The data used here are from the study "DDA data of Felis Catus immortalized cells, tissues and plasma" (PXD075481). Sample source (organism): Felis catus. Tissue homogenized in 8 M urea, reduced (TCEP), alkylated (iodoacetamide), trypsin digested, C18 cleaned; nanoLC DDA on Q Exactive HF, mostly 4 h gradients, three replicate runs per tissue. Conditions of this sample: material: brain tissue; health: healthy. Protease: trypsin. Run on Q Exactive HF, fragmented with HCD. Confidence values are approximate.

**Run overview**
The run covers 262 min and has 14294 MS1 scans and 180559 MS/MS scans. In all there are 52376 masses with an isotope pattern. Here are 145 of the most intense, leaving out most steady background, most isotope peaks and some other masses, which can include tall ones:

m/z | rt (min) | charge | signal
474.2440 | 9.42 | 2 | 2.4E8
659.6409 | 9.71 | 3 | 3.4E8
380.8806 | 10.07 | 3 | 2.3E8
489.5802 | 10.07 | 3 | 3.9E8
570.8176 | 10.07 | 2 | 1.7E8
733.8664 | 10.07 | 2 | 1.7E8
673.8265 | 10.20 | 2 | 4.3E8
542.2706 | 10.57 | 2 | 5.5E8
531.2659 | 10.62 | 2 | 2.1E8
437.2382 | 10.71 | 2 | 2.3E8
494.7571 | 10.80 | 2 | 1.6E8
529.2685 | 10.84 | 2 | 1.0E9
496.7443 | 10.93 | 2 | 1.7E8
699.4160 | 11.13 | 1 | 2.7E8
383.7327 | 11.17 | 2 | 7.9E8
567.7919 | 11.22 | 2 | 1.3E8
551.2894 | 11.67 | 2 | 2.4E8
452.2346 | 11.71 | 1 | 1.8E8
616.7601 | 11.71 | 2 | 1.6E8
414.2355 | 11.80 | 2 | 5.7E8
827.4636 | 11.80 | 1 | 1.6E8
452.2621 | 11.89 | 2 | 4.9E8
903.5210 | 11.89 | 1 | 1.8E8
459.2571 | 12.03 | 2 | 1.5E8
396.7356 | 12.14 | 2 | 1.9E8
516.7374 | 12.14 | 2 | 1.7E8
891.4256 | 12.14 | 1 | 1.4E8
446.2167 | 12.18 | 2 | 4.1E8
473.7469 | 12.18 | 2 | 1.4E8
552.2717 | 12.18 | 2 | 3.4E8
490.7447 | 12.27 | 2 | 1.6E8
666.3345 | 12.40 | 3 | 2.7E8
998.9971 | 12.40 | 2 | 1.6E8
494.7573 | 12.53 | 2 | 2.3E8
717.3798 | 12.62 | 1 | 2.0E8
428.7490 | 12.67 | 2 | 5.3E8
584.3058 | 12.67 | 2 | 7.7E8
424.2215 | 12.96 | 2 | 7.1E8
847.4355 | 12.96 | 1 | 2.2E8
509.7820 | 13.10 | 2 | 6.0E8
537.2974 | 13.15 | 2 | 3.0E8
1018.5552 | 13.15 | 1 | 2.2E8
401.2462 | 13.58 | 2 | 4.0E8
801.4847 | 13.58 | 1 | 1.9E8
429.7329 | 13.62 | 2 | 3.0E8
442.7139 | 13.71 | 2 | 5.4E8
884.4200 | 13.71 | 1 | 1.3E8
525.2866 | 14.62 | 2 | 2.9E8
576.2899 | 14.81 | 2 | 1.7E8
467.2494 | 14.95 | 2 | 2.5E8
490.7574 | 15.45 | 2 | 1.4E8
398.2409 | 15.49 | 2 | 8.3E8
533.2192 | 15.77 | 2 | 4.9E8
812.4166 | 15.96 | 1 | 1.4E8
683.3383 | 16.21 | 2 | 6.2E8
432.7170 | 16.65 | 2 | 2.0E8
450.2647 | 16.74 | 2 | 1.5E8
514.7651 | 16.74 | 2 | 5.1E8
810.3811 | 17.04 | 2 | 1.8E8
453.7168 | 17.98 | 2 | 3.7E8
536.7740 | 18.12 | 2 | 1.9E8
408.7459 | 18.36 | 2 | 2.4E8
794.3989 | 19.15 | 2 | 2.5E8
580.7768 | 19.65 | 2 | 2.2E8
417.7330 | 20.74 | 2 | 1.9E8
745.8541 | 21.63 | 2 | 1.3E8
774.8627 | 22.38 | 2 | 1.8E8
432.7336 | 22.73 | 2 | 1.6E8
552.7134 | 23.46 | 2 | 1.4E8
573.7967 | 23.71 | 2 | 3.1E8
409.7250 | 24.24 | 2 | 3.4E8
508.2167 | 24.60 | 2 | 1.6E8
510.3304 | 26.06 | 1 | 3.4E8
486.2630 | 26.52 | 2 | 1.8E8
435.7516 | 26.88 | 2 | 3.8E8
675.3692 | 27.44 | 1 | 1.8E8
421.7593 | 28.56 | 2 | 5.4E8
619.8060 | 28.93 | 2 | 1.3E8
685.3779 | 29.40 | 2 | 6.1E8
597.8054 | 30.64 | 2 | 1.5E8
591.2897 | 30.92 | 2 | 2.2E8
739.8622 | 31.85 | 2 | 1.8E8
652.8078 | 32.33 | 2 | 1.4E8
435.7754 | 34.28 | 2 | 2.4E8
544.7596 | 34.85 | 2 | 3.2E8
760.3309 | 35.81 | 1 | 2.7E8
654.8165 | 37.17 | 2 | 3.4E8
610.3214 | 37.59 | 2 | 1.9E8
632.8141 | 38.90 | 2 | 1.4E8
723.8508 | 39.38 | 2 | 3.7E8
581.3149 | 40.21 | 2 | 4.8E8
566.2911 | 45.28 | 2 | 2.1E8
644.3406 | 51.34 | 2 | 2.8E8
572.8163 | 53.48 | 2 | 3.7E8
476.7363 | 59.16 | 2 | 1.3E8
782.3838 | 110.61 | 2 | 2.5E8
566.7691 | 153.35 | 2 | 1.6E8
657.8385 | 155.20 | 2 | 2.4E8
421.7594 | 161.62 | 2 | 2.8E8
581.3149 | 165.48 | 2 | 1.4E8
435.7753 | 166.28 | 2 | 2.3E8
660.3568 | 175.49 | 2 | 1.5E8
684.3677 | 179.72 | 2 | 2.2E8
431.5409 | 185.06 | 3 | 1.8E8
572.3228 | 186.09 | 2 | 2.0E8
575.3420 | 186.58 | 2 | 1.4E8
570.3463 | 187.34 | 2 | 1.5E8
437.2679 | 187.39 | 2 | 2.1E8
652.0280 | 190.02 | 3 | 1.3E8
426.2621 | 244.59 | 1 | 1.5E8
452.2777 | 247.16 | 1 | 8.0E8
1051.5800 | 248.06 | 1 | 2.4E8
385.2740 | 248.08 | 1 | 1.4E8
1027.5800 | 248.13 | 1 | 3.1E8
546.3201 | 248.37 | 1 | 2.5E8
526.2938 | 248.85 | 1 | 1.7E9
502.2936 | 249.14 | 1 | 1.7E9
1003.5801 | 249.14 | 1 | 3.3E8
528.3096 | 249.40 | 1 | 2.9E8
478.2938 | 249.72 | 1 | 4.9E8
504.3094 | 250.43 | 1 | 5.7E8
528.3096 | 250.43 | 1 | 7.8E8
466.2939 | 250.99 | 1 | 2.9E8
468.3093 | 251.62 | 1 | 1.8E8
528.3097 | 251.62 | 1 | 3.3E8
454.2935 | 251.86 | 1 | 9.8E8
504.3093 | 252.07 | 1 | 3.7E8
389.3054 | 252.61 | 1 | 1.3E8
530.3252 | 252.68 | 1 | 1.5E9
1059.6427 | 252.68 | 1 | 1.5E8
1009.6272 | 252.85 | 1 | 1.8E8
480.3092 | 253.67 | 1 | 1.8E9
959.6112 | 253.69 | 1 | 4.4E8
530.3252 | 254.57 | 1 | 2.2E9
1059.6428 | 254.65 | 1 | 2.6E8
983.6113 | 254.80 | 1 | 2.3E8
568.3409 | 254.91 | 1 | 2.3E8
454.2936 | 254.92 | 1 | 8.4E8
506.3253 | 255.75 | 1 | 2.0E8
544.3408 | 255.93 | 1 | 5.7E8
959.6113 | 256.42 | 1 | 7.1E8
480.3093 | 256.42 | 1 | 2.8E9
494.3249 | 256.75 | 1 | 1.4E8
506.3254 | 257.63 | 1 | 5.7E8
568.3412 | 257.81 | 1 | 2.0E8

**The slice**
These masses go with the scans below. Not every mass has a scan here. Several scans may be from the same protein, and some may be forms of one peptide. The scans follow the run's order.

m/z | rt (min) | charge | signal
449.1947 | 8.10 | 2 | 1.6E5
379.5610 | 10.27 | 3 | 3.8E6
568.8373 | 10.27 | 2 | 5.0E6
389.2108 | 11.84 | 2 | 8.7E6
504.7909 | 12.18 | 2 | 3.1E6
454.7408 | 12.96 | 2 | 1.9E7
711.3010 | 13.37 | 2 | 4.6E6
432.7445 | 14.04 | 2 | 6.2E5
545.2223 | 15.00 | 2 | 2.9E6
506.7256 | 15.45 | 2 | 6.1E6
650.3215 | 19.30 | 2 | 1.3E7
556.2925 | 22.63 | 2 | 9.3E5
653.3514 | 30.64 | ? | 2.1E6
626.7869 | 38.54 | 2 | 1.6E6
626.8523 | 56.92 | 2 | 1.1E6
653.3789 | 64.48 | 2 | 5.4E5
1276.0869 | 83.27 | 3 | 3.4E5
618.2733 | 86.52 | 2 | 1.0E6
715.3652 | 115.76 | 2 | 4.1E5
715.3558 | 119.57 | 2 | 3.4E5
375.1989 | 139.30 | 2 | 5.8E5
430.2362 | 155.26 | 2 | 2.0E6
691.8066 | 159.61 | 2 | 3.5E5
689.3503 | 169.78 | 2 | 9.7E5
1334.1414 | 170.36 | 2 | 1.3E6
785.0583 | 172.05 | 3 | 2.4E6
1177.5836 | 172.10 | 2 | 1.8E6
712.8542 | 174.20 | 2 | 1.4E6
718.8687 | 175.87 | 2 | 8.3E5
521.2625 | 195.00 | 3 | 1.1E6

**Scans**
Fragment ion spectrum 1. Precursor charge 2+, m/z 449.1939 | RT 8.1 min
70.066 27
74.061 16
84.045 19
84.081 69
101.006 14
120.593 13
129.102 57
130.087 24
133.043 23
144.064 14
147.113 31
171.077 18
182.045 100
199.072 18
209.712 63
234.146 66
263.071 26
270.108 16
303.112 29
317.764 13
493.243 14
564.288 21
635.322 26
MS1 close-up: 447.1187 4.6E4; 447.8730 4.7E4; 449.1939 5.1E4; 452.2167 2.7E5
Candidate: DM(+15.99)AAC(+57.02)VSK
Est. probability: 0.99
Also possible: none in contention
From: Serotransferrin (TF, A0ABI7XZV6)
Interpreted peaks:
* 84.081 = Imm-K-NH3
* 129.102 = y1-H2O
* 130.087 = y1-NH3
* 133.043 = Imm-C(cam)
* 147.113 = y1
* 199.072 = b2-CH4SO
* 234.146 = y2
* 263.071 = b2
* 270.108 = b3-CH4SO
* 303.112 = int. AAC(+57.02)
* 493.243 = y4
* 564.288 = y5
* 635.322 = y6

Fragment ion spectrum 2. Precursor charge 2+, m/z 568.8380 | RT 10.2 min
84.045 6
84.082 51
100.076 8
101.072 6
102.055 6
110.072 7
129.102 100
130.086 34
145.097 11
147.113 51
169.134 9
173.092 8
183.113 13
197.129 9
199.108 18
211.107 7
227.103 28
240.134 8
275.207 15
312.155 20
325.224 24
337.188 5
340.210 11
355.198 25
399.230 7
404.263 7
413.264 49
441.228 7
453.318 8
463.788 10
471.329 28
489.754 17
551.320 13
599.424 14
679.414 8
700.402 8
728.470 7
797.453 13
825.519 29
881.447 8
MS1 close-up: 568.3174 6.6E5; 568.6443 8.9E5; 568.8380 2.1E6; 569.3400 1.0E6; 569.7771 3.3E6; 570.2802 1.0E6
Candidate: (-17.03)-QVTPEKPVKK
Est. probability: 0.99
Also possible: none in contention
From: Activated RNA polymerase II transcriptional coactivator p15 (FBXO28, A0ABI7YI93)
Interpreted peaks:
* 84.045 = a1
* 84.082 = Imm-K-NH3
* 101.072 = Imm-Q
* 102.055 = Imm-E
* 129.102 = y1-H2O
* 130.086 = y1-NH3
* 147.113 = y1
* 169.134 = int. PV-CO
* 183.113 = a2
* 197.129 = int. PV
* 199.108 = int. TP
* 211.107 = b2
* 227.103 = int. PE
* 275.207 = y2
* 312.155 = b3
* 325.224 = int. KPV
* 337.188 = int. PEK-H2O
* 355.198 = int. PEK
* 413.264 = y7 2+
* 453.318 = y4-H2O
* 463.788 = y8 2+
* 471.329 = y4
* 551.320 = int. PEKPV
* 599.424 = y5
* 679.414 = int. PEKPVK
* 728.470 = y6
* 825.519 = y7

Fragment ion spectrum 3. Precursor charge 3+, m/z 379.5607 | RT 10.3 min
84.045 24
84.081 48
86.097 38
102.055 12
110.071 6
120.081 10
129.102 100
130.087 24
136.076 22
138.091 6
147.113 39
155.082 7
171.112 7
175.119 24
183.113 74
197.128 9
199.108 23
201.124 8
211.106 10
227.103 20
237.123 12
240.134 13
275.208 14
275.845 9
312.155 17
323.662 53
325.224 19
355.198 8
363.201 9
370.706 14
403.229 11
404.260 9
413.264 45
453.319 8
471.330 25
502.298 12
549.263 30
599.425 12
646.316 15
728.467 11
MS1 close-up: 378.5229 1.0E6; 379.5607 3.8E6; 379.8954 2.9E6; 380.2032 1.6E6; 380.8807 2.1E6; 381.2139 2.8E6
The same neutral mass as scan 2, at another charge and at about the same time. Recurring here: that scan's b2, b3, y1, y2, y4, y5, y6 and y7 2+.
Candidate: (-17.03)-QVTPEKPVKK
Est. probability: 0.99
Also possible: none in contention
From: Activated RNA polymerase II transcriptional coactivator p15 (FBXO28, A0ABI7YI93)
Interpreted peaks:
* 84.045 = a1
* 84.081 = Imm-K-NH3
* 102.055 = Imm-E
* 129.102 = y1-H2O
* 130.087 = y1-NH3
* 147.113 = y1
* 183.113 = a2
* 211.106 = b2
* 275.208 = y2
* 275.845 = y7 3+
* 312.155 = b3
* 325.224 = int. KPV
* 355.198 = int. PEK
* 404.260 = y7-H2O 2+
* 413.264 = y7 2+
* 453.319 = y4-H2O
* 471.330 = y4
* 599.425 = y5
* 728.467 = y6

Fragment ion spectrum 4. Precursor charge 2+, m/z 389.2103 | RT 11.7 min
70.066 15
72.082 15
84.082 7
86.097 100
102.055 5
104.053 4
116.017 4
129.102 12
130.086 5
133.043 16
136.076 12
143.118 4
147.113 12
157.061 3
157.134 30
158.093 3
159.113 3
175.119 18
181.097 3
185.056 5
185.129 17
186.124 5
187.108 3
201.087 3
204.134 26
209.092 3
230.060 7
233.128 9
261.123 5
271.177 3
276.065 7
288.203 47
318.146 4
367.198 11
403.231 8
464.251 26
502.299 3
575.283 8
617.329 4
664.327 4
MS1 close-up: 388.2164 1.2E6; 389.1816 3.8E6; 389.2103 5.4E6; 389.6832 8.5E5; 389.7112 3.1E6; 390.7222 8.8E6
Candidate: LAEPYGK
Est. probability: 0.95
Also possible: none in contention
From: Matrin 3 (MATR3, A0ABI7ZM62)
Interpreted peaks:
* 70.066 = Imm-P
* 84.082 = Imm-K-NH3
* 86.097 = Imm-L/I
* 102.055 = Imm-E
* 129.102 = y1-H2O
* 130.086 = y1-NH3
* 136.076 = Imm-Y
* 147.113 = y1
* 157.134 = a2
* 185.129 = b2
* 186.124 = y2-H2O
* 187.108 = y2-NH3
* 201.087 = int. AE
* 204.134 = y2
* 233.128 = int. PY-CO
* 261.123 = int. PY
* 318.146 = int. PYG
* 367.198 = y3
* 464.251 = y4
* 575.283 = y5-H2O
* 664.327 = y6

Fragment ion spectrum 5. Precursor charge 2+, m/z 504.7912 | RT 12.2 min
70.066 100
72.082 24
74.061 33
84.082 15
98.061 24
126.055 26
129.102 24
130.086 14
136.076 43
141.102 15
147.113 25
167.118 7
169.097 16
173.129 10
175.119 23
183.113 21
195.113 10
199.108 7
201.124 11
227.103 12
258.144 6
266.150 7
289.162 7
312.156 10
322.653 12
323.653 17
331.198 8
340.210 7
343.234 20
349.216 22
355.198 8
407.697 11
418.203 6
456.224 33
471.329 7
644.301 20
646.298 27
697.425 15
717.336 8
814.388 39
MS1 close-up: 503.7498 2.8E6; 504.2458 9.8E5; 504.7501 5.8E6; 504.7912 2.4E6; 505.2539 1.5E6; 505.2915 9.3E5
Relative to scan 3, this peptide measures about 128.09 Da lighter. Shared peaks include that scan's b3 and y1. Shifted by that mass, divided by the ion's charge: that scan's y4 to 343.234 (y3 here), y5 to 471.329 (y4 here), y7 2+ to 349.216 (y6 2+ here).
Candidate: (-17.03)-QVTPEKPVK
Est. probability: 0.99
Also possible: none in contention
From: Activated RNA polymerase II transcriptional coactivator p15 (FBXO28, A0ABI7YI93)
Interpreted peaks:
* 70.066 = Imm-P
* 72.082 = Imm-V
* 74.061 = Imm-T
* 84.082 = Imm-K-NH3
* 129.102 = y1-H2O
* 130.086 = y1-NH3
* 147.113 = y1
* 183.113 = a2
* 312.156 = b3
* 340.210 = y6-H2O 2+
* 343.234 = y3
* 349.216 = y6 2+
* 355.198 = int. PEK
* 471.329 = y4
* 697.425 = y6

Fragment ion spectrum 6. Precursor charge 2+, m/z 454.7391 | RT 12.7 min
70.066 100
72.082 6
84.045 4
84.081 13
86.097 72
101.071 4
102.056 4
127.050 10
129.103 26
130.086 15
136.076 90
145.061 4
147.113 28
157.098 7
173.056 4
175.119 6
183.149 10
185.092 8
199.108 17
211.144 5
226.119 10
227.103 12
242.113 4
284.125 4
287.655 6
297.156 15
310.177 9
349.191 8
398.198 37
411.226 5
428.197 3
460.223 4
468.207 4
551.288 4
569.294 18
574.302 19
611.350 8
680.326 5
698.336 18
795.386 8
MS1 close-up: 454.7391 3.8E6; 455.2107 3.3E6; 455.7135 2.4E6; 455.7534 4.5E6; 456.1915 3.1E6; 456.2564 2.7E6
Candidate: LPEGTTYK
Est. probability: 0.99
Also possible: none in contention
From: Serotransferrin (TF, A0ABI7XZV6)
Interpreted peaks:
* 70.066 = Imm-P
* 84.045 = Imm-E-H2O
* 84.081 = Imm-K-NH3
* 86.097 = Imm-L/I
* 102.056 = Imm-E
* 129.103 = y1-H2O
* 130.086 = y1-NH3
* 136.076 = Imm-Y
* 147.113 = y1
* 183.149 = a2
* 199.108 = int. PE-CO
* 211.144 = b2
* 227.103 = int. PE
* 284.125 = int. PEG
* 310.177 = y2
* 398.198 = y7 2+
* 411.226 = y3
* 551.288 = y5-H2O
* 569.294 = y5
* 680.326 = y6-H2O
* 698.336 = y6
* 795.386 = y7

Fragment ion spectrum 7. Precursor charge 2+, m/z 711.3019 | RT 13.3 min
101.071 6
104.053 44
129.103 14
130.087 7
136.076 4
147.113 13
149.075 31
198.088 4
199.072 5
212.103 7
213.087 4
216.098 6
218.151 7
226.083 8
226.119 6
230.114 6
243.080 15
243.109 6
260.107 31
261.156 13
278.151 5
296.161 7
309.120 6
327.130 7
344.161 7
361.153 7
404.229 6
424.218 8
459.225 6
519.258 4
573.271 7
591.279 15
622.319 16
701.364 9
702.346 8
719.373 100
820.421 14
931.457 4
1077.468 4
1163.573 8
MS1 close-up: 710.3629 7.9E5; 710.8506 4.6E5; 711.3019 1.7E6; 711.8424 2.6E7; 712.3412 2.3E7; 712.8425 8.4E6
Candidate: ENTGGNNSEDWAK
Est. probability: 0.90
Also possible: none in contention
From: Serotransferrin (TF, A0ABI7XZV6)
Interpreted peaks:
* 129.103 = y1-H2O
* 130.087 = y1-NH3
* 147.113 = y1
* 216.098 = a2
* 218.151 = y2
* 226.083 = b2-H2O
* 327.130 = b3-H2O
* 404.229 = y3
* 519.258 = y4
* 1077.468 = y10

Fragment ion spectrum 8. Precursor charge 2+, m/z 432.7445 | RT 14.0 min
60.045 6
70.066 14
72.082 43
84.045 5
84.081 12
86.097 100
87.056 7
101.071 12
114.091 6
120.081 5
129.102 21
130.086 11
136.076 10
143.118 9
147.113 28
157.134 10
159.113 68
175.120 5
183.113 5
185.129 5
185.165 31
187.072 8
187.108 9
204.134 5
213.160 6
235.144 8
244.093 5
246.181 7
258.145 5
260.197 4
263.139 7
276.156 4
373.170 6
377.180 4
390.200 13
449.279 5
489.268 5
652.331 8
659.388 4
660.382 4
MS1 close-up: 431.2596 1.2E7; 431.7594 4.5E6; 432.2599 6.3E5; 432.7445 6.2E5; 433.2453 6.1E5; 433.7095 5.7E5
Candidate: IVYVNEK
Est. probability: 0.99
Also possible: none in contention
From: Carboxypeptidase E (CPE, A0ABI7X3K8)
Interpreted peaks:
* 72.082 = Imm-V
* 84.045 = Imm-E-H2O
* 84.081 = Imm-K-NH3
* 86.097 = Imm-L/I
* 87.056 = Imm-N
* 129.102 = y1-H2O
* 130.086 = y1-NH3
* 136.076 = Imm-Y
* 147.113 = y1
* 185.165 = a2
* 213.160 = b2
* 235.144 = int. VY-CO
* 244.093 = int. NE
* 258.145 = y2-H2O
* 263.139 = int. VY
* 276.156 = y2
* 373.170 = y3-NH3
* 377.180 = int. YVN
* 390.200 = y3
* 489.268 = y4
* 652.331 = y5

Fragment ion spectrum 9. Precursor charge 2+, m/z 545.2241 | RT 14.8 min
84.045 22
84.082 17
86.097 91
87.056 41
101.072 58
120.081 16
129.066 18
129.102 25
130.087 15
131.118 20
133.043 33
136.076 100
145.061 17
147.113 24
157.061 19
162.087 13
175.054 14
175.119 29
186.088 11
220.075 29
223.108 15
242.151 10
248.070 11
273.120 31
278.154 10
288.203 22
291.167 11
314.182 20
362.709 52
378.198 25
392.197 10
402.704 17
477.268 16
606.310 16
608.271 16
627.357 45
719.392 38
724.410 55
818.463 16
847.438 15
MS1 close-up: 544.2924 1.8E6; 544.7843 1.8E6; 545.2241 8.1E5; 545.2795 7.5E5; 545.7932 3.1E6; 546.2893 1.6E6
Candidate: C(+57.02)SSFSENMK
Est. probability: 0.99
Also possible: none in contention
From: Serotransferrin (TF, A0ABI7XZV6)
Interpreted peaks:
* 84.045 = Imm-E-H2O
* 84.082 = Imm-K-NH3
* 87.056 = Imm-N
* 120.081 = Imm-F
* 129.102 = y1-H2O
* 130.087 = y1-NH3
* 133.043 = a1
* 147.113 = y1
* 220.075 = a2
* 248.070 = b2
* 278.154 = y2
* 392.197 = y3
* 608.271 = y5
Probably co-isolated: SGQVLEVSGSK, charge 2, m/z 545.79; its peaks: b2 145.061, b3 273.120, y3 291.167, y4 378.198, y5 477.268, y6 606.310, y7 719.392, y8 818.463

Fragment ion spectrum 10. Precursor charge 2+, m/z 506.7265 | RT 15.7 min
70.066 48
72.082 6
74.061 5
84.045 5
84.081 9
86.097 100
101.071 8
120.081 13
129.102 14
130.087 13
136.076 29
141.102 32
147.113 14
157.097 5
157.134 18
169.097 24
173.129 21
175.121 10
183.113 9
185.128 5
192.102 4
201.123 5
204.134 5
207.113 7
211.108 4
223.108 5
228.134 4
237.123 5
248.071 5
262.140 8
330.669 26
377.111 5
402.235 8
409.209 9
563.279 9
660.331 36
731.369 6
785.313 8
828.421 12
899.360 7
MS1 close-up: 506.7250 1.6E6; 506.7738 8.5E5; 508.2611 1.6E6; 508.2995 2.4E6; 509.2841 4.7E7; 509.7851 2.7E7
Candidate: INSC(+57.02)EFDK
Est. probability: 0.99
Also possible: none in contention
From: Serotransferrin (TF, A0ABI7XZV6)
Interpreted peaks:
* 84.045 = Imm-E-H2O
* 84.081 = Imm-K-NH3
* 86.097 = Imm-L/I
* 120.081 = Imm-F
* 129.102 = y1-H2O
* 130.087 = y1-NH3
* 147.113 = y1
* 211.108 = b2-NH3
* 228.134 = b2
* 262.140 = y2
* 377.111 = int. SC(+57.02)E
* 409.209 = y3
* 785.313 = y6
* 899.360 = y7
Probably co-isolated: ALPAPSTAER, charge 2, m/z 506.77; its peaks: y1 175.121, b2 185.128, y5 563.279, y6 660.331, y7 731.369, y8 828.421

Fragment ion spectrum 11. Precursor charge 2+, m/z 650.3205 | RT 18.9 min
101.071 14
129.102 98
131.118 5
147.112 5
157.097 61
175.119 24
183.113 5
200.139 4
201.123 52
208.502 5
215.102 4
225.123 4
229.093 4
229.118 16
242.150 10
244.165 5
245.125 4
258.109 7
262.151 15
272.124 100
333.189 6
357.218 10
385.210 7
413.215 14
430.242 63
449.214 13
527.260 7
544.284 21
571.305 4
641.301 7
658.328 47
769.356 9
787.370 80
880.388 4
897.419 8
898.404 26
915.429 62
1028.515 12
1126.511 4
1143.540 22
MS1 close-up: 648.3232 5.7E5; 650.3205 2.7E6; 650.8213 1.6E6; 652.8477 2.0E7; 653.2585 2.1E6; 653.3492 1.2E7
Candidate: unknown

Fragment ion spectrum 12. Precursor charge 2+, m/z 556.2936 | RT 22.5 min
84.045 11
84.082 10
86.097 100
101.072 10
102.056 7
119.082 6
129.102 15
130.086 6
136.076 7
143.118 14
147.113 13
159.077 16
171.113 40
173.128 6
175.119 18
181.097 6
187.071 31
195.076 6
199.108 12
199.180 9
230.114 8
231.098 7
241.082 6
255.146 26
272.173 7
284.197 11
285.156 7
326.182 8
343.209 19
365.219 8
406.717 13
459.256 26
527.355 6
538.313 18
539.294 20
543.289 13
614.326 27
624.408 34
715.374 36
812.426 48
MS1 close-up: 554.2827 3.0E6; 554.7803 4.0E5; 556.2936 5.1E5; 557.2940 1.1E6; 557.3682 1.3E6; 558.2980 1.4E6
Candidate: DALPTAAEPAR
Est. probability: 0.98
Also possible: none in contention
From: Acyl-coenzyme A diphosphatase NUDT19 (NUDT19, A0ABI7W7I0)
Interpreted peaks:
* 84.045 = Imm-E-H2O
* 86.097 = Imm-L/I
* 102.056 = Imm-E
* 159.077 = a2
* 171.113 = int. PT-CO
* 175.119 = y1
* 181.097 = int. PT-H2O
* 187.071 = b2
* 199.108 = int. PT
* 326.182 = y3-NH3
* 343.209 = y3
* 406.717 = y8 2+
* 543.289 = y5
* 614.326 = y6
* 715.374 = y7
* 812.426 = y8

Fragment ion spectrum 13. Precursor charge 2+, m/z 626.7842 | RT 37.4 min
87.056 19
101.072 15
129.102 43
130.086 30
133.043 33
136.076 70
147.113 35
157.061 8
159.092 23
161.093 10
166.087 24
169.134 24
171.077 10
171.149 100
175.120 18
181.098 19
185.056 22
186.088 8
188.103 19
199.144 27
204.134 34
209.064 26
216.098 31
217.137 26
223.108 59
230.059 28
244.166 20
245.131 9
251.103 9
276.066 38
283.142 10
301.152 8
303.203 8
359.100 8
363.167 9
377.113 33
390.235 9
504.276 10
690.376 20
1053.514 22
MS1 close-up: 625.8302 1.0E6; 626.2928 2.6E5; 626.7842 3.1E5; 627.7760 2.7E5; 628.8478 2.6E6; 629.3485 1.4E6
Candidate: C(+57.02)DTWSVNSVGK
Est. probability: 0.99
Also possible: none in contention
From: Serotransferrin (TF, A0ABI7XZV6)
Interpreted peaks:
* 87.056 = Imm-N
* 129.102 = y1-H2O
* 130.086 = y1-NH3
* 133.043 = a1
* 147.113 = y1
* 159.092 = Imm-W
* 204.134 = y2
* 276.066 = b2
* 283.142 = int. SVN-H2O
* 301.152 = int. SVN
* 303.203 = y3
* 359.100 = b3-H2O
* 377.113 = b3
* 390.235 = y4
* 504.276 = y5
* 690.376 = y7

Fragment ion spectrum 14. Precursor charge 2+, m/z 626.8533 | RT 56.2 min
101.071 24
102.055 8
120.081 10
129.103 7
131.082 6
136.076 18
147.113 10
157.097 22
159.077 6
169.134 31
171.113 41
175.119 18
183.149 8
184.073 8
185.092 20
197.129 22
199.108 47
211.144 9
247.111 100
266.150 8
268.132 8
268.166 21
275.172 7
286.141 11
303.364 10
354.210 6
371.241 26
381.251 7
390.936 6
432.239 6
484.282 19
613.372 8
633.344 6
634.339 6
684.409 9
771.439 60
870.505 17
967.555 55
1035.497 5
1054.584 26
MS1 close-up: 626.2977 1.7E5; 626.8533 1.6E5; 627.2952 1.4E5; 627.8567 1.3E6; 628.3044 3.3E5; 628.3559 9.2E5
Candidate: TPSPVSALEPVR
Est. probability: 0.99
Also possible: none in contention
From: Rabenosyn, RAB effector (RBSN, A0ABI7WR00)
Interpreted peaks:
* 102.055 = Imm-E
* 131.082 = int. SA-CO
* 157.097 = int. PS-CO
* 159.077 = int. SA
* 169.134 = int. PV-CO
* 171.113 = a2
* 175.119 = y1
* 185.092 = int. PS
* 197.129 = int. PV
* 199.108 = b2
* 268.132 = b3-H2O
* 286.141 = b3
* 354.210 = y3-NH3
* 371.241 = y3
* 484.282 = y9 2+
* 613.372 = y5
* 684.409 = y6
* 771.439 = y7
* 870.505 = y8
* 967.555 = y9
* 1054.584 = y10

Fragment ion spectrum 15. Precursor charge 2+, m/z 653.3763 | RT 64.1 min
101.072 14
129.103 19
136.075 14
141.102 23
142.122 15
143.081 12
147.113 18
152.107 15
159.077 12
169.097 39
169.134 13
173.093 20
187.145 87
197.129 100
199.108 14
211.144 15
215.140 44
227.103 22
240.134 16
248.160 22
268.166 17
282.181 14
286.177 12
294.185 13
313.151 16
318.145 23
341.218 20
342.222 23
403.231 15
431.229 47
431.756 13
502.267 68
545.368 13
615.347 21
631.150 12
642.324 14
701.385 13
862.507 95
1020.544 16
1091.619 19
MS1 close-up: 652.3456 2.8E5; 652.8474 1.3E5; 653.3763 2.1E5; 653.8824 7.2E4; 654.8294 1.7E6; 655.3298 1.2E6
Candidate: LTASAPGYLAITK
Est. probability: 0.90
Also possible: none in contention
From: Carboxypeptidase E (CPE, A0ABI7X3K8)
Interpreted peaks:
* 129.103 = y1-H2O
* 136.075 = Imm-Y
* 141.102 = int. AP-CO
* 147.113 = y1
* 159.077 = int. AS
* 169.097 = int. AP
* 173.093 = int. TA
* 187.145 = a2
* 197.129 = b2-H2O
* 215.140 = b2
* 248.160 = y2
* 268.166 = b3-H2O
* 286.177 = b3
* 313.151 = int. SAPG
* 318.145 = int. PGY
* 431.229 = int. PGYL
* 431.756 = y8 2+
* 502.267 = int. PGYLA
* 545.368 = y5
* 862.507 = y8
* 1091.619 = y11

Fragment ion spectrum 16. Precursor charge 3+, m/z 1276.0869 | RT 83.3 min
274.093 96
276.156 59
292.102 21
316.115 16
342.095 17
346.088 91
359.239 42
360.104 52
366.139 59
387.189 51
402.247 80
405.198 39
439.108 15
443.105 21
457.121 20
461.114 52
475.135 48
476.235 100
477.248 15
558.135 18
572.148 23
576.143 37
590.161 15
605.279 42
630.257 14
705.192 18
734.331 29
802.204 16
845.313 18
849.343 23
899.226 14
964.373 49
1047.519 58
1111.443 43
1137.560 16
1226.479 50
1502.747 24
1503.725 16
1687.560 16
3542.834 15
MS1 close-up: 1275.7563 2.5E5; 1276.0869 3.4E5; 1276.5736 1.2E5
Candidate: LAADEDDDEDDDDDDDDEDDDDDDFDDEEAEEK at M+2
Est. probability: 0.90
Also possible: none in contention
From: Nucleophosmin (NPM1, A0ABI7YET5)
Interpreted peaks:
* 276.156 = y2
* 316.115 = int. ADE
* 342.095 = int. DED-H2O
* 346.088 = int. DDD
* 360.104 = int. DED
* 387.189 = y3-H2O
* 405.198 = y3
* 461.114 = int. DDDD
* 476.235 = y4
* 605.279 = y5
* 734.331 = y6
* 845.313 = b8
* 849.343 = y7
* 964.373 = y8
* 1111.443 = y9
* 1226.479 = y10

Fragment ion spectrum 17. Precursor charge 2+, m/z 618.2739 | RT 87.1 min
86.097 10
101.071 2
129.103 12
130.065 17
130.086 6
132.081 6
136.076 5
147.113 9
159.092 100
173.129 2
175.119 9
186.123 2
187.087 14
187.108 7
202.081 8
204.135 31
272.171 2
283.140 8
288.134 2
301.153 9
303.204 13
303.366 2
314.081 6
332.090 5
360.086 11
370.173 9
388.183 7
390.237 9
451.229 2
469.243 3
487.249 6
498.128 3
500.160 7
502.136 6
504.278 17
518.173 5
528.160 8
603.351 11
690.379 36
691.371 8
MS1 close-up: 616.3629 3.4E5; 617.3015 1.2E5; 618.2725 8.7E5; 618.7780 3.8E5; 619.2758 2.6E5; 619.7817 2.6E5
Relative to scan 13, the neutral mass is about 17.02 Da lighter. Recurring here: scan 13's y1, y2, y3, y4, y5 and y7. Shifted by that mass: scan 13's b3 to 360.086.
Candidate: C(+39.99)DTWSVNSVGK
Est. probability: 0.70
Also possible: none in contention
From: Serotransferrin (TF, A0ABI7XZV6), if the peptide is right
Interpreted peaks:
* 129.103 = y1-H2O
* 130.086 = y1-NH3
* 147.113 = y1
* 159.092 = Imm-W
* 186.123 = y2-H2O
* 187.108 = y2-NH3
* 202.081 = int. NS
* 204.135 = y2
* 283.140 = int. SVN-H2O
* 288.134 = int. TW
* 301.153 = int. SVN
* 303.204 = y3
* 332.090 = a3
* 360.086 = b3
* 388.183 = int. SVNS
* 390.237 = y4
* 487.249 = y5-NH3
* 504.278 = y5
* 528.160 = b4-H2O
* 603.351 = y6
* 690.379 = y7

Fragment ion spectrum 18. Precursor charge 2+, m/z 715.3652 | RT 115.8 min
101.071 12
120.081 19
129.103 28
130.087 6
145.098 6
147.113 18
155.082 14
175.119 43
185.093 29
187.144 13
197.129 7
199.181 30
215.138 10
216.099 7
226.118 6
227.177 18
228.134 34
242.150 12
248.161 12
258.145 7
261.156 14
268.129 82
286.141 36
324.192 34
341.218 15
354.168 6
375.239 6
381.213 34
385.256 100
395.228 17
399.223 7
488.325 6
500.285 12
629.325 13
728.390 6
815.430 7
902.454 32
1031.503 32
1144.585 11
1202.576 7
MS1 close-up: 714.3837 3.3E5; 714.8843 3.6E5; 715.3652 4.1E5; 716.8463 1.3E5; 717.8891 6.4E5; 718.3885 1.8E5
Candidate: (+42.01)-AATLESSVEDPLR
Est. probability: 0.99
Also possible: none in contention
From: Valosin containing protein lysine methyltransferase (VCPKMT, A0ABI7WN27)
Interpreted peaks:
* 175.119 = y1
* 185.093 = b2
* 187.144 = int. TL-CO
* 197.129 = int. TL-H2O
* 215.138 = int. TL
* 258.145 = a3
* 268.129 = b3-H2O
* 286.141 = b3
* 381.213 = b4-H2O
* 385.256 = y3
* 399.223 = b4
* 500.285 = y4
* 629.325 = y5
* 728.390 = y6
* 815.430 = y7
* 902.454 = y8
* 1031.503 = y9
* 1144.585 = y10

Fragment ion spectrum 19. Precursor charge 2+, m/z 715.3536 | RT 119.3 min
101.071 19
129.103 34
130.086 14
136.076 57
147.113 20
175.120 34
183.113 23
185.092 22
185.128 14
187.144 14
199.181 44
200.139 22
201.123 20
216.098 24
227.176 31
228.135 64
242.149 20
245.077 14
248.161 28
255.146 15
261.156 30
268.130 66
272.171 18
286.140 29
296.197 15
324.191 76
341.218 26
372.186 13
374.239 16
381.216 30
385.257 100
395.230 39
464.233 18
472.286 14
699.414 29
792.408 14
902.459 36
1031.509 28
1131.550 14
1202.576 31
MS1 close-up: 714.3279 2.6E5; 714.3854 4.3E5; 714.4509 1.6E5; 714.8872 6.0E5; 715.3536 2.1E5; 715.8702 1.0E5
The same precursor as scan 18, but 4 min later. Shared peaks include scan 18's b2, b3, y1, y3, y8 and y9.
Candidate: (+42.01)-AATLESSVEDPLR
Est. probability: 0.90
Also possible: none in contention
From: Valosin containing protein lysine methyltransferase (VCPKMT, A0ABI7WN27)
Interpreted peaks:
* 175.120 = y1
* 185.092 = b2
* 268.130 = b3-H2O
* 286.140 = b3
* 381.216 = b4-H2O
* 385.257 = y3
* 902.459 = y8
* 1031.509 = y9

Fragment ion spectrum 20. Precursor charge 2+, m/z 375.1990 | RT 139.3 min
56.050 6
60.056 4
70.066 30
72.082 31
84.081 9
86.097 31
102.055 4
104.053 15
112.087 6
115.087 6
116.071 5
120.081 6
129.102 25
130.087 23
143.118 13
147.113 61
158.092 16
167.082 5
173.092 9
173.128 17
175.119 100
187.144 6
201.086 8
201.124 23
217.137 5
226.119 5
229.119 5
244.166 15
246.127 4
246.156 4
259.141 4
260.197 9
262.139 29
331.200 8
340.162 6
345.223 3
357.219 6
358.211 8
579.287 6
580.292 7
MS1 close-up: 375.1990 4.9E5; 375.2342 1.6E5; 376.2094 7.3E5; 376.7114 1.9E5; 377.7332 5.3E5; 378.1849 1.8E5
Candidate: TGGTTSPK at M+1
Est. probability: 0.20
Also possible: TVGM(+15.99)GLR 0.15
More than one peptide fits the precursor and some of the fragments.
Interpreted peaks under the best match:
* 70.066 = Imm-P
* 84.081 = Imm-K-NH3
* 129.102 = y1-H2O
* 130.087 = y1-NH3
* 147.113 = y1
* 244.166 = y2
* 331.200 = y3

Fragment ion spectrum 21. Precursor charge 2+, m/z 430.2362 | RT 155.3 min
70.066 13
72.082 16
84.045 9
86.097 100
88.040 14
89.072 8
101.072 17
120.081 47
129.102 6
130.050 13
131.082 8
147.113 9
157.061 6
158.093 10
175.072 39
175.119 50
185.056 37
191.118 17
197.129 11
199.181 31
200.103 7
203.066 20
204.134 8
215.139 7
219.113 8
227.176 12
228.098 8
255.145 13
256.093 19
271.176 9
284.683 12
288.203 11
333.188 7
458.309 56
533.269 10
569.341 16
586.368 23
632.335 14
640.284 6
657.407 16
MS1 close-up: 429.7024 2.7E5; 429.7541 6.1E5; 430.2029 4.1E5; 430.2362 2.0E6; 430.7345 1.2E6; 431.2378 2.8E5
Candidate: DSAQGLLR
Est. probability: 0.99
Also possible: none in contention
From: Serotransferrin (TF, A0ABI7XZV6)
Interpreted peaks:
* 84.045 = Imm-Q-NH3
* 86.097 = Imm-L/I
* 88.040 = a1
* 101.072 = Imm-Q
* 158.093 = y1-NH3
* 175.072 = a2
* 175.119 = y1
* 185.056 = b2-H2O
* 199.181 = int. LL-CO
* 200.103 = int. AQ
* 203.066 = b2
* 227.176 = int. LL
* 256.093 = b3-H2O
* 271.176 = y2-NH3
* 288.203 = y2
* 458.309 = y4
* 569.341 = y5-NH3
* 586.368 = y5
* 657.407 = y6

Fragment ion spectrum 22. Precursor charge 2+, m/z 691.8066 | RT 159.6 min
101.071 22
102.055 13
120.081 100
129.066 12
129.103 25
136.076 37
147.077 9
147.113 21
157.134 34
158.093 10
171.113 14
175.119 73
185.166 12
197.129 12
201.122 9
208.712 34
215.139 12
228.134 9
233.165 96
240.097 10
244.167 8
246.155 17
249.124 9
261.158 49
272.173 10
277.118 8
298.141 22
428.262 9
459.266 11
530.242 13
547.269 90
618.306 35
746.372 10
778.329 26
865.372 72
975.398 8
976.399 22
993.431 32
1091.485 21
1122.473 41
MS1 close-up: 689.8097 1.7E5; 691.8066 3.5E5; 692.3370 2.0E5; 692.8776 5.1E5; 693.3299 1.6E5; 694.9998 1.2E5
Candidate: IFEQSC(+57.02)APGSMR
Est. probability: 0.99
Also possible: none in contention
From: Serotransferrin (TF, A0ABI7XZV6)
Interpreted peaks:
* 101.071 = Imm-Q
* 102.055 = Imm-E
* 120.081 = Imm-F
* 158.093 = y1-NH3
* 175.119 = y1
* 233.165 = a2
* 249.124 = int. FE-CO
* 261.158 = b2
* 277.118 = int. FE
* 530.242 = y5-NH3
* 547.269 = y5
* 618.306 = y6
* 778.329 = y7
* 865.372 = y8
* 976.399 = y9-NH3
* 993.431 = y9
* 1122.473 = y10

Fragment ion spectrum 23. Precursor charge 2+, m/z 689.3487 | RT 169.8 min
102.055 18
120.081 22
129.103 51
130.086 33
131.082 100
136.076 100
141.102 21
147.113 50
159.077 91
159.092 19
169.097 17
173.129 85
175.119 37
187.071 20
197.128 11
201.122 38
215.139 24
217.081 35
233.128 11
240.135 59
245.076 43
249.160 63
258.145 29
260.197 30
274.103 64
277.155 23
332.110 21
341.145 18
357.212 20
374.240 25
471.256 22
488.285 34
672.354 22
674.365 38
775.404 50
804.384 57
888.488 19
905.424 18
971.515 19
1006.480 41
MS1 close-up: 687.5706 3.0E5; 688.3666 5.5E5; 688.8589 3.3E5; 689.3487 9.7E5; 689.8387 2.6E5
Candidate: SADESLTWNNLK
Est. probability: 0.90
Also possible: none in contention
From: Serotransferrin (TF, A0ABI7XZV6)
Interpreted peaks:
* 102.055 = Imm-E
* 129.103 = y1-H2O
* 130.086 = y1-NH3
* 131.082 = a2
* 147.113 = y1
* 159.077 = b2
* 159.092 = Imm-W
* 260.197 = y2
* 274.103 = b3
* 332.110 = int. DES
* 357.212 = y3-NH3
* 374.240 = y3
* 471.256 = y4-NH3
* 488.285 = y4
* 674.365 = y5
* 775.404 = y6
* 888.488 = y7

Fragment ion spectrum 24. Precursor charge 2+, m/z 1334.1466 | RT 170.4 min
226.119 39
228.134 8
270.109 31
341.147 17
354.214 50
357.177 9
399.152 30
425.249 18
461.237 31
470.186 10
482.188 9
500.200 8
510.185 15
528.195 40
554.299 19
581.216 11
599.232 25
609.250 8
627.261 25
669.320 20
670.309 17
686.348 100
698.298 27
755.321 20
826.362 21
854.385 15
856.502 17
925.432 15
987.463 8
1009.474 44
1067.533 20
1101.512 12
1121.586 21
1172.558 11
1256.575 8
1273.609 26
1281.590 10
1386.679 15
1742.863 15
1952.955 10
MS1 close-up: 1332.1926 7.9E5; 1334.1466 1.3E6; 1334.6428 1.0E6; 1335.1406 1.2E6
Candidate: APGDEEVQVENLITANATEPQKAEN
Est. probability: 0.99
Also possible: none in contention
From: FXYD domain-containing ion transport regulator (FXYD6, A0ABI8A4V0)
Interpreted peaks:
* 226.119 = b3
* 228.134 = int. VQ
* 270.109 = int. PGD
* 341.147 = b4
* 354.214 = int. PQK
* 357.177 = int. EVQ
* 399.152 = int. PGDE
* 425.249 = int. PQKA
* 461.237 = y4
* 470.186 = b5
* 528.195 = int. PGDEE
* 554.299 = int. PQKAE
* 581.216 = b6-H2O
* 599.232 = b6
* 627.261 = int. PGDEEV
* 669.320 = y6-NH3
* 670.309 = a7
* 686.348 = y6
* 698.298 = b7
* 826.362 = b8
* 925.432 = b9
* 987.463 = y9
* 1101.512 = y10
* 1172.558 = y11
* 1256.575 = y12-NH3
* 1273.609 = y12
* 1281.590 = b12
* 1386.679 = y13
* 1742.863 = y16
* 1952.955 = y18-NH3

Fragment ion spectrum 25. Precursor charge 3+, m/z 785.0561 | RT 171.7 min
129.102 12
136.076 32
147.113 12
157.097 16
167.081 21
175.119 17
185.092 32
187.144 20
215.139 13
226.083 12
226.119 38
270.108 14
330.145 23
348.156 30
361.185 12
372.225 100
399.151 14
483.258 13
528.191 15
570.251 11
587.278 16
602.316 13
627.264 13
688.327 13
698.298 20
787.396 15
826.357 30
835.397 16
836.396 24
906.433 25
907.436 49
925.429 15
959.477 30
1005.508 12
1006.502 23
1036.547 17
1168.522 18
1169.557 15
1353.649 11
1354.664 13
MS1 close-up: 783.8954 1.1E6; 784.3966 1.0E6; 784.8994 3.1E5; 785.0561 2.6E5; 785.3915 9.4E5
Relative to scan 24, the neutral mass is about 314.13 Da lighter. The peaks in common include that scan's b3, b7, b8 and b9. Shifted by that mass: that scan's y6 to 372.225 (y3 here), y10 to 787.396 (y7 here), y12 to 959.477 (y9 here).
Candidate: APGDEEVQVENLITANATEPQK
Est. probability: 0.90
Also possible: none in contention
From: FXYD domain-containing ion transport regulator (FXYD6, A0ABI8A4V0)
Interpreted peaks:
* 129.102 = y1-H2O
* 147.113 = y1
* 226.119 = b3
* 270.108 = int. PGD
* 372.225 = y3
* 399.151 = int. PGDE
* 483.258 = y4-H2O
* 528.191 = int. PGDEE
* 602.316 = y5
* 627.264 = int. PGDEEV
* 698.298 = b7
* 787.396 = y7
* 826.357 = b8
* 925.429 = b9
* 959.477 = y9
* 1168.522 = b11
Probably co-isolated: ITPSYVAFTPEGER, charge 2, m/z 783.89; its peaks: y1 175.119, b2 215.139, y3 361.185, y5 587.278, y6 688.327, y7 835.397, y8 906.433, y9 1005.508

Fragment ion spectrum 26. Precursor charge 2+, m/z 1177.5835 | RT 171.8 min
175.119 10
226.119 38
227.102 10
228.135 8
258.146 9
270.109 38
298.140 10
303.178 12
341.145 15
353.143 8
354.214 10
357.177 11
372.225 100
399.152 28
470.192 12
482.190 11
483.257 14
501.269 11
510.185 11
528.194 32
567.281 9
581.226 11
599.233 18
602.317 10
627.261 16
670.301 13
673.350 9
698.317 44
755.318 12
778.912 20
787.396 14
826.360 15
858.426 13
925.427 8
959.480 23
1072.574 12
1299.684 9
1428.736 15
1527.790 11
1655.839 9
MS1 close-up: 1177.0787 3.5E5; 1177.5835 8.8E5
Candidate: APGDEEVQVENLITANATEPQK at M+1
Est. probability: 0.99
Also possible: none in contention
From: FXYD domain-containing ion transport regulator (FXYD6, A0ABI8A4V0)
Interpreted peaks:
* 226.119 = b3
* 227.102 = int. EP
* 228.135 = int. VQ
* 258.146 = y2-NH3
* 270.109 = int. PGD
* 341.145 = b4
* 354.214 = y3-H2O
* 357.177 = int. EVQ
* 372.225 = y3
* 399.152 = int. PGDE
* 470.192 = b5
* 483.257 = y4-H2O
* 501.269 = y4
* 528.194 = int. PGDEE
* 581.226 = b6-H2O
* 599.233 = b6
* 602.317 = y5
* 627.261 = int. PGDEEV
* 673.350 = y6
* 787.396 = y7
* 826.360 = b8
* 858.426 = y8
* 925.427 = b9
* 959.480 = y9
* 1072.574 = y10
* 1299.684 = y12
* 1428.736 = y13
* 1527.790 = y14
* 1655.839 = y15

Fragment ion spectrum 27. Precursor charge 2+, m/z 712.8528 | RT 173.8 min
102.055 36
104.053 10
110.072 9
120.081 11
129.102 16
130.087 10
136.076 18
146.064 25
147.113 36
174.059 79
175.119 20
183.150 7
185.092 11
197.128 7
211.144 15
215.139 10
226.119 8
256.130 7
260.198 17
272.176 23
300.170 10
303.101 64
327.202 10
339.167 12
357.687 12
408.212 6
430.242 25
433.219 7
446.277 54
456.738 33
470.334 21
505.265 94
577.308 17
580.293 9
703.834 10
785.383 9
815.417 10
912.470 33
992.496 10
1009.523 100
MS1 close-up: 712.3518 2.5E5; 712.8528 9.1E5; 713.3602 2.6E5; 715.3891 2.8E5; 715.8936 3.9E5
Candidate: (+42.01)-MEIPPTHFPASR
Est. probability: 0.99
Also possible: none in contention
From: Cystatin LXN-type domain-containing protein (LXN, A0ABI7WYP2)
Interpreted peaks:
* 102.055 = Imm-E
* 104.053 = Imm-M
* 110.072 = Imm-H
* 120.081 = Imm-F
* 146.064 = a1
* 174.059 = b1
* 175.119 = y1
* 183.150 = int. IP-CO
* 211.144 = int. IP
* 256.130 = int. PAS
* 303.101 = b2
* 357.687 = y6 2+
* 408.212 = y7 2+
* 430.242 = y4
* 433.219 = int. PPTH
* 456.738 = y8 2+
* 505.265 = y9 2+
* 577.308 = y5
* 815.417 = y7
* 912.470 = y8
* 992.496 = y9-NH3
* 1009.523 = y9

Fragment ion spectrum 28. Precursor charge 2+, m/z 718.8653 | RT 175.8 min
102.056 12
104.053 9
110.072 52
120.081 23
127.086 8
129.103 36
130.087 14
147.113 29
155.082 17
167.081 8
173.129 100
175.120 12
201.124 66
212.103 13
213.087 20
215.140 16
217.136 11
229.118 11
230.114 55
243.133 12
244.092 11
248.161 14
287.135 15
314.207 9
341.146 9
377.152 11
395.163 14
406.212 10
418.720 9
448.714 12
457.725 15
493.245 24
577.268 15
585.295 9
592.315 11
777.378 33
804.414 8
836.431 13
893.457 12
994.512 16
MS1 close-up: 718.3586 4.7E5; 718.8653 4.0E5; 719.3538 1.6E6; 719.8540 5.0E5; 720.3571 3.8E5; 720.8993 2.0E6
Candidate: TVLETGPFVSC(+57.02)VK
Est. probability: 0.90
Also possible: none in contention
From: Serotransferrin (TF, A0ABI7XZV6)
Interpreted peaks:
* 102.056 = Imm-E
* 120.081 = Imm-F
* 127.086 = int. GP-CO
* 129.103 = y1-H2O
* 130.087 = y1-NH3
* 147.113 = y1
* 155.082 = int. GP
* 173.129 = a2
* 201.124 = b2
* 215.140 = int. LE-CO
* 243.133 = int. LE
* 314.207 = b3
* 406.212 = y3
* 418.720 = y7 2+
* 493.245 = y4
* 592.315 = y5
* 836.431 = y7
* 893.457 = y8
* 994.512 = y9

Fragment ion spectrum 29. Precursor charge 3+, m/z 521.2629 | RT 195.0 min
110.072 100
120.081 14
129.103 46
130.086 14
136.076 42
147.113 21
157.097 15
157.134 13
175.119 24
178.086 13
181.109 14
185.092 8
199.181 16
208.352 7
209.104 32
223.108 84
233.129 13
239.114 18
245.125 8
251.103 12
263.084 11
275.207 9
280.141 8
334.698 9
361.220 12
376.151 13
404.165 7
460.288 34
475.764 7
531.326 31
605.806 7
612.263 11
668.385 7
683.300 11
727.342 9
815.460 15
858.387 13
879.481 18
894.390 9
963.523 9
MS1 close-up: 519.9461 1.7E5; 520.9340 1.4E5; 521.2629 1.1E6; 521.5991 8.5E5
Candidate: C(+39.99)FLAHAPNHAVVSR
Est. probability: 0.70
Also possible: none in contention
From: Serotransferrin (TF, A0ABI7XZV6), if the peptide is right
Interpreted peaks:
* 110.072 = Imm-H
* 120.081 = Imm-F
* 175.119 = y1
* 181.109 = int. AH-CO
* 209.104 = int. AH
* 245.125 = y2-NH3
* 263.084 = a2
* 280.141 = int. AHA
* 334.698 = y6 2+
* 361.220 = y3
* 404.165 = b3
* 460.288 = y4
* 475.764 = y9 2+
* 531.326 = y5
* 612.263 = b5
* 668.385 = y6
* 683.300 = b6
* 879.481 = y8
* 894.390 = b8

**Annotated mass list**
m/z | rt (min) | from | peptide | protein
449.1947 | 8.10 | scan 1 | DM(+15.99)AAC(+57.02)VSK | Serotransferrin (A0ABI7XZV6)
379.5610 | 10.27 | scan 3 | (-17.03)-QVTPEKPVKK | FBXO28
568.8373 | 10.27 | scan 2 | (-17.03)-QVTPEKPVKK | FBXO28
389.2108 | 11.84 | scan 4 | LAEPYGK | MATR3
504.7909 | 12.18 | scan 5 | (-17.03)-QVTPEKPVK | FBXO28
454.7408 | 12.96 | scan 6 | LPEGTTYK | Serotransferrin (A0ABI7XZV6)
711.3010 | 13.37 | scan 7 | ENTGGNNSEDWAK | Serotransferrin (A0ABI7XZV6)
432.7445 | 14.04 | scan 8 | IVYVNEK | CPE
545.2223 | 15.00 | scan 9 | C(+57.02)SSFSENMK | Serotransferrin (A0ABI7XZV6)
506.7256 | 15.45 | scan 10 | INSC(+57.02)EFDK | Serotransferrin (A0ABI7XZV6)
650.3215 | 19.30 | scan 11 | not assigned | -
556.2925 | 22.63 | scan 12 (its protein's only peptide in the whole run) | DALPTAAEPAR | NUDT19 (rests on one peptide)
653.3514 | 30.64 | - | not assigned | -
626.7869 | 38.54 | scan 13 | C(+57.02)DTWSVNSVGK | Serotransferrin (A0ABI7XZV6)
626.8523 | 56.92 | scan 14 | TPSPVSALEPVR | RBSN
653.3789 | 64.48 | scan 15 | LTASAPGYLAITK | CPE
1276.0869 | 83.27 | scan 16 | LAADEDDDEDDDDDDDDEDDDDDDFDDEEAEEK at M+2 | NPM1
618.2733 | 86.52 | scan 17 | C(+39.99)DTWSVNSVGK (uncertain) | Serotransferrin (A0ABI7XZV6), if the peptide is right
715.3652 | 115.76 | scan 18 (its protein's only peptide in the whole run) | (+42.01)-AATLESSVEDPLR | VCPKMT (rests on one peptide)
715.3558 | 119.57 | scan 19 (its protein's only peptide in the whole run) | (+42.01)-AATLESSVEDPLR | VCPKMT (rests on one peptide)
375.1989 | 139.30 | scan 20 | TGGTTSPK at M+1 (only a guess) | -
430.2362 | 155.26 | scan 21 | DSAQGLLR | Serotransferrin (A0ABI7XZV6)
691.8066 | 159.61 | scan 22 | IFEQSC(+57.02)APGSMR | Serotransferrin (A0ABI7XZV6)
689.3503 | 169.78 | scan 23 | SADESLTWNNLK | Serotransferrin (A0ABI7XZV6)
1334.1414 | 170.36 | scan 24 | APGDEEVQVENLITANATEPQKAEN | FXYD6
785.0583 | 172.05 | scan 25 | APGDEEVQVENLITANATEPQK | FXYD6
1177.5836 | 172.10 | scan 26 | APGDEEVQVENLITANATEPQK at M+1 | FXYD6
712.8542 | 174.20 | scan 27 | (+42.01)-MEIPPTHFPASR | LXN
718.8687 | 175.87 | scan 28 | TVLETGPFVSC(+57.02)VK | Serotransferrin (A0ABI7XZV6)
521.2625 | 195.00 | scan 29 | C(+39.99)FLAHAPNHAVVSR (uncertain) | Serotransferrin (A0ABI7XZV6), if the peptide is right

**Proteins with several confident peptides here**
- Scans 1, 6, 7, 9, 10, 13, 21, 22, 23 and 28: 10 peptides of Serotransferrin (TF, A0ABI7XZV6). These scans cover residues 39-60, 321-328, 379-389, 460-471, 497-516, 569-581, 621-628 and 670-677 of its 708 residues. Scans 17 and 29 may belong here too.
- Scans 2, 3 and 5: 2 peptides of Activated RNA polymerase II transcriptional coactivator p15 (FBXO28, A0ABI7YI93). These scans cover residues 216-225 of its 313 residues.
- Scans 8 and 15: 2 peptides of Carboxypeptidase E (CPE, A0ABI7X3K8). These scans cover residues 197-203 and 421-433 of its 476 residues.
- Scans 24, 25 and 26: 2 peptides of FXYD domain-containing ion transport regulator (FXYD6, A0ABI8A4V0). These scans cover residues 249-273 of its 273 residues.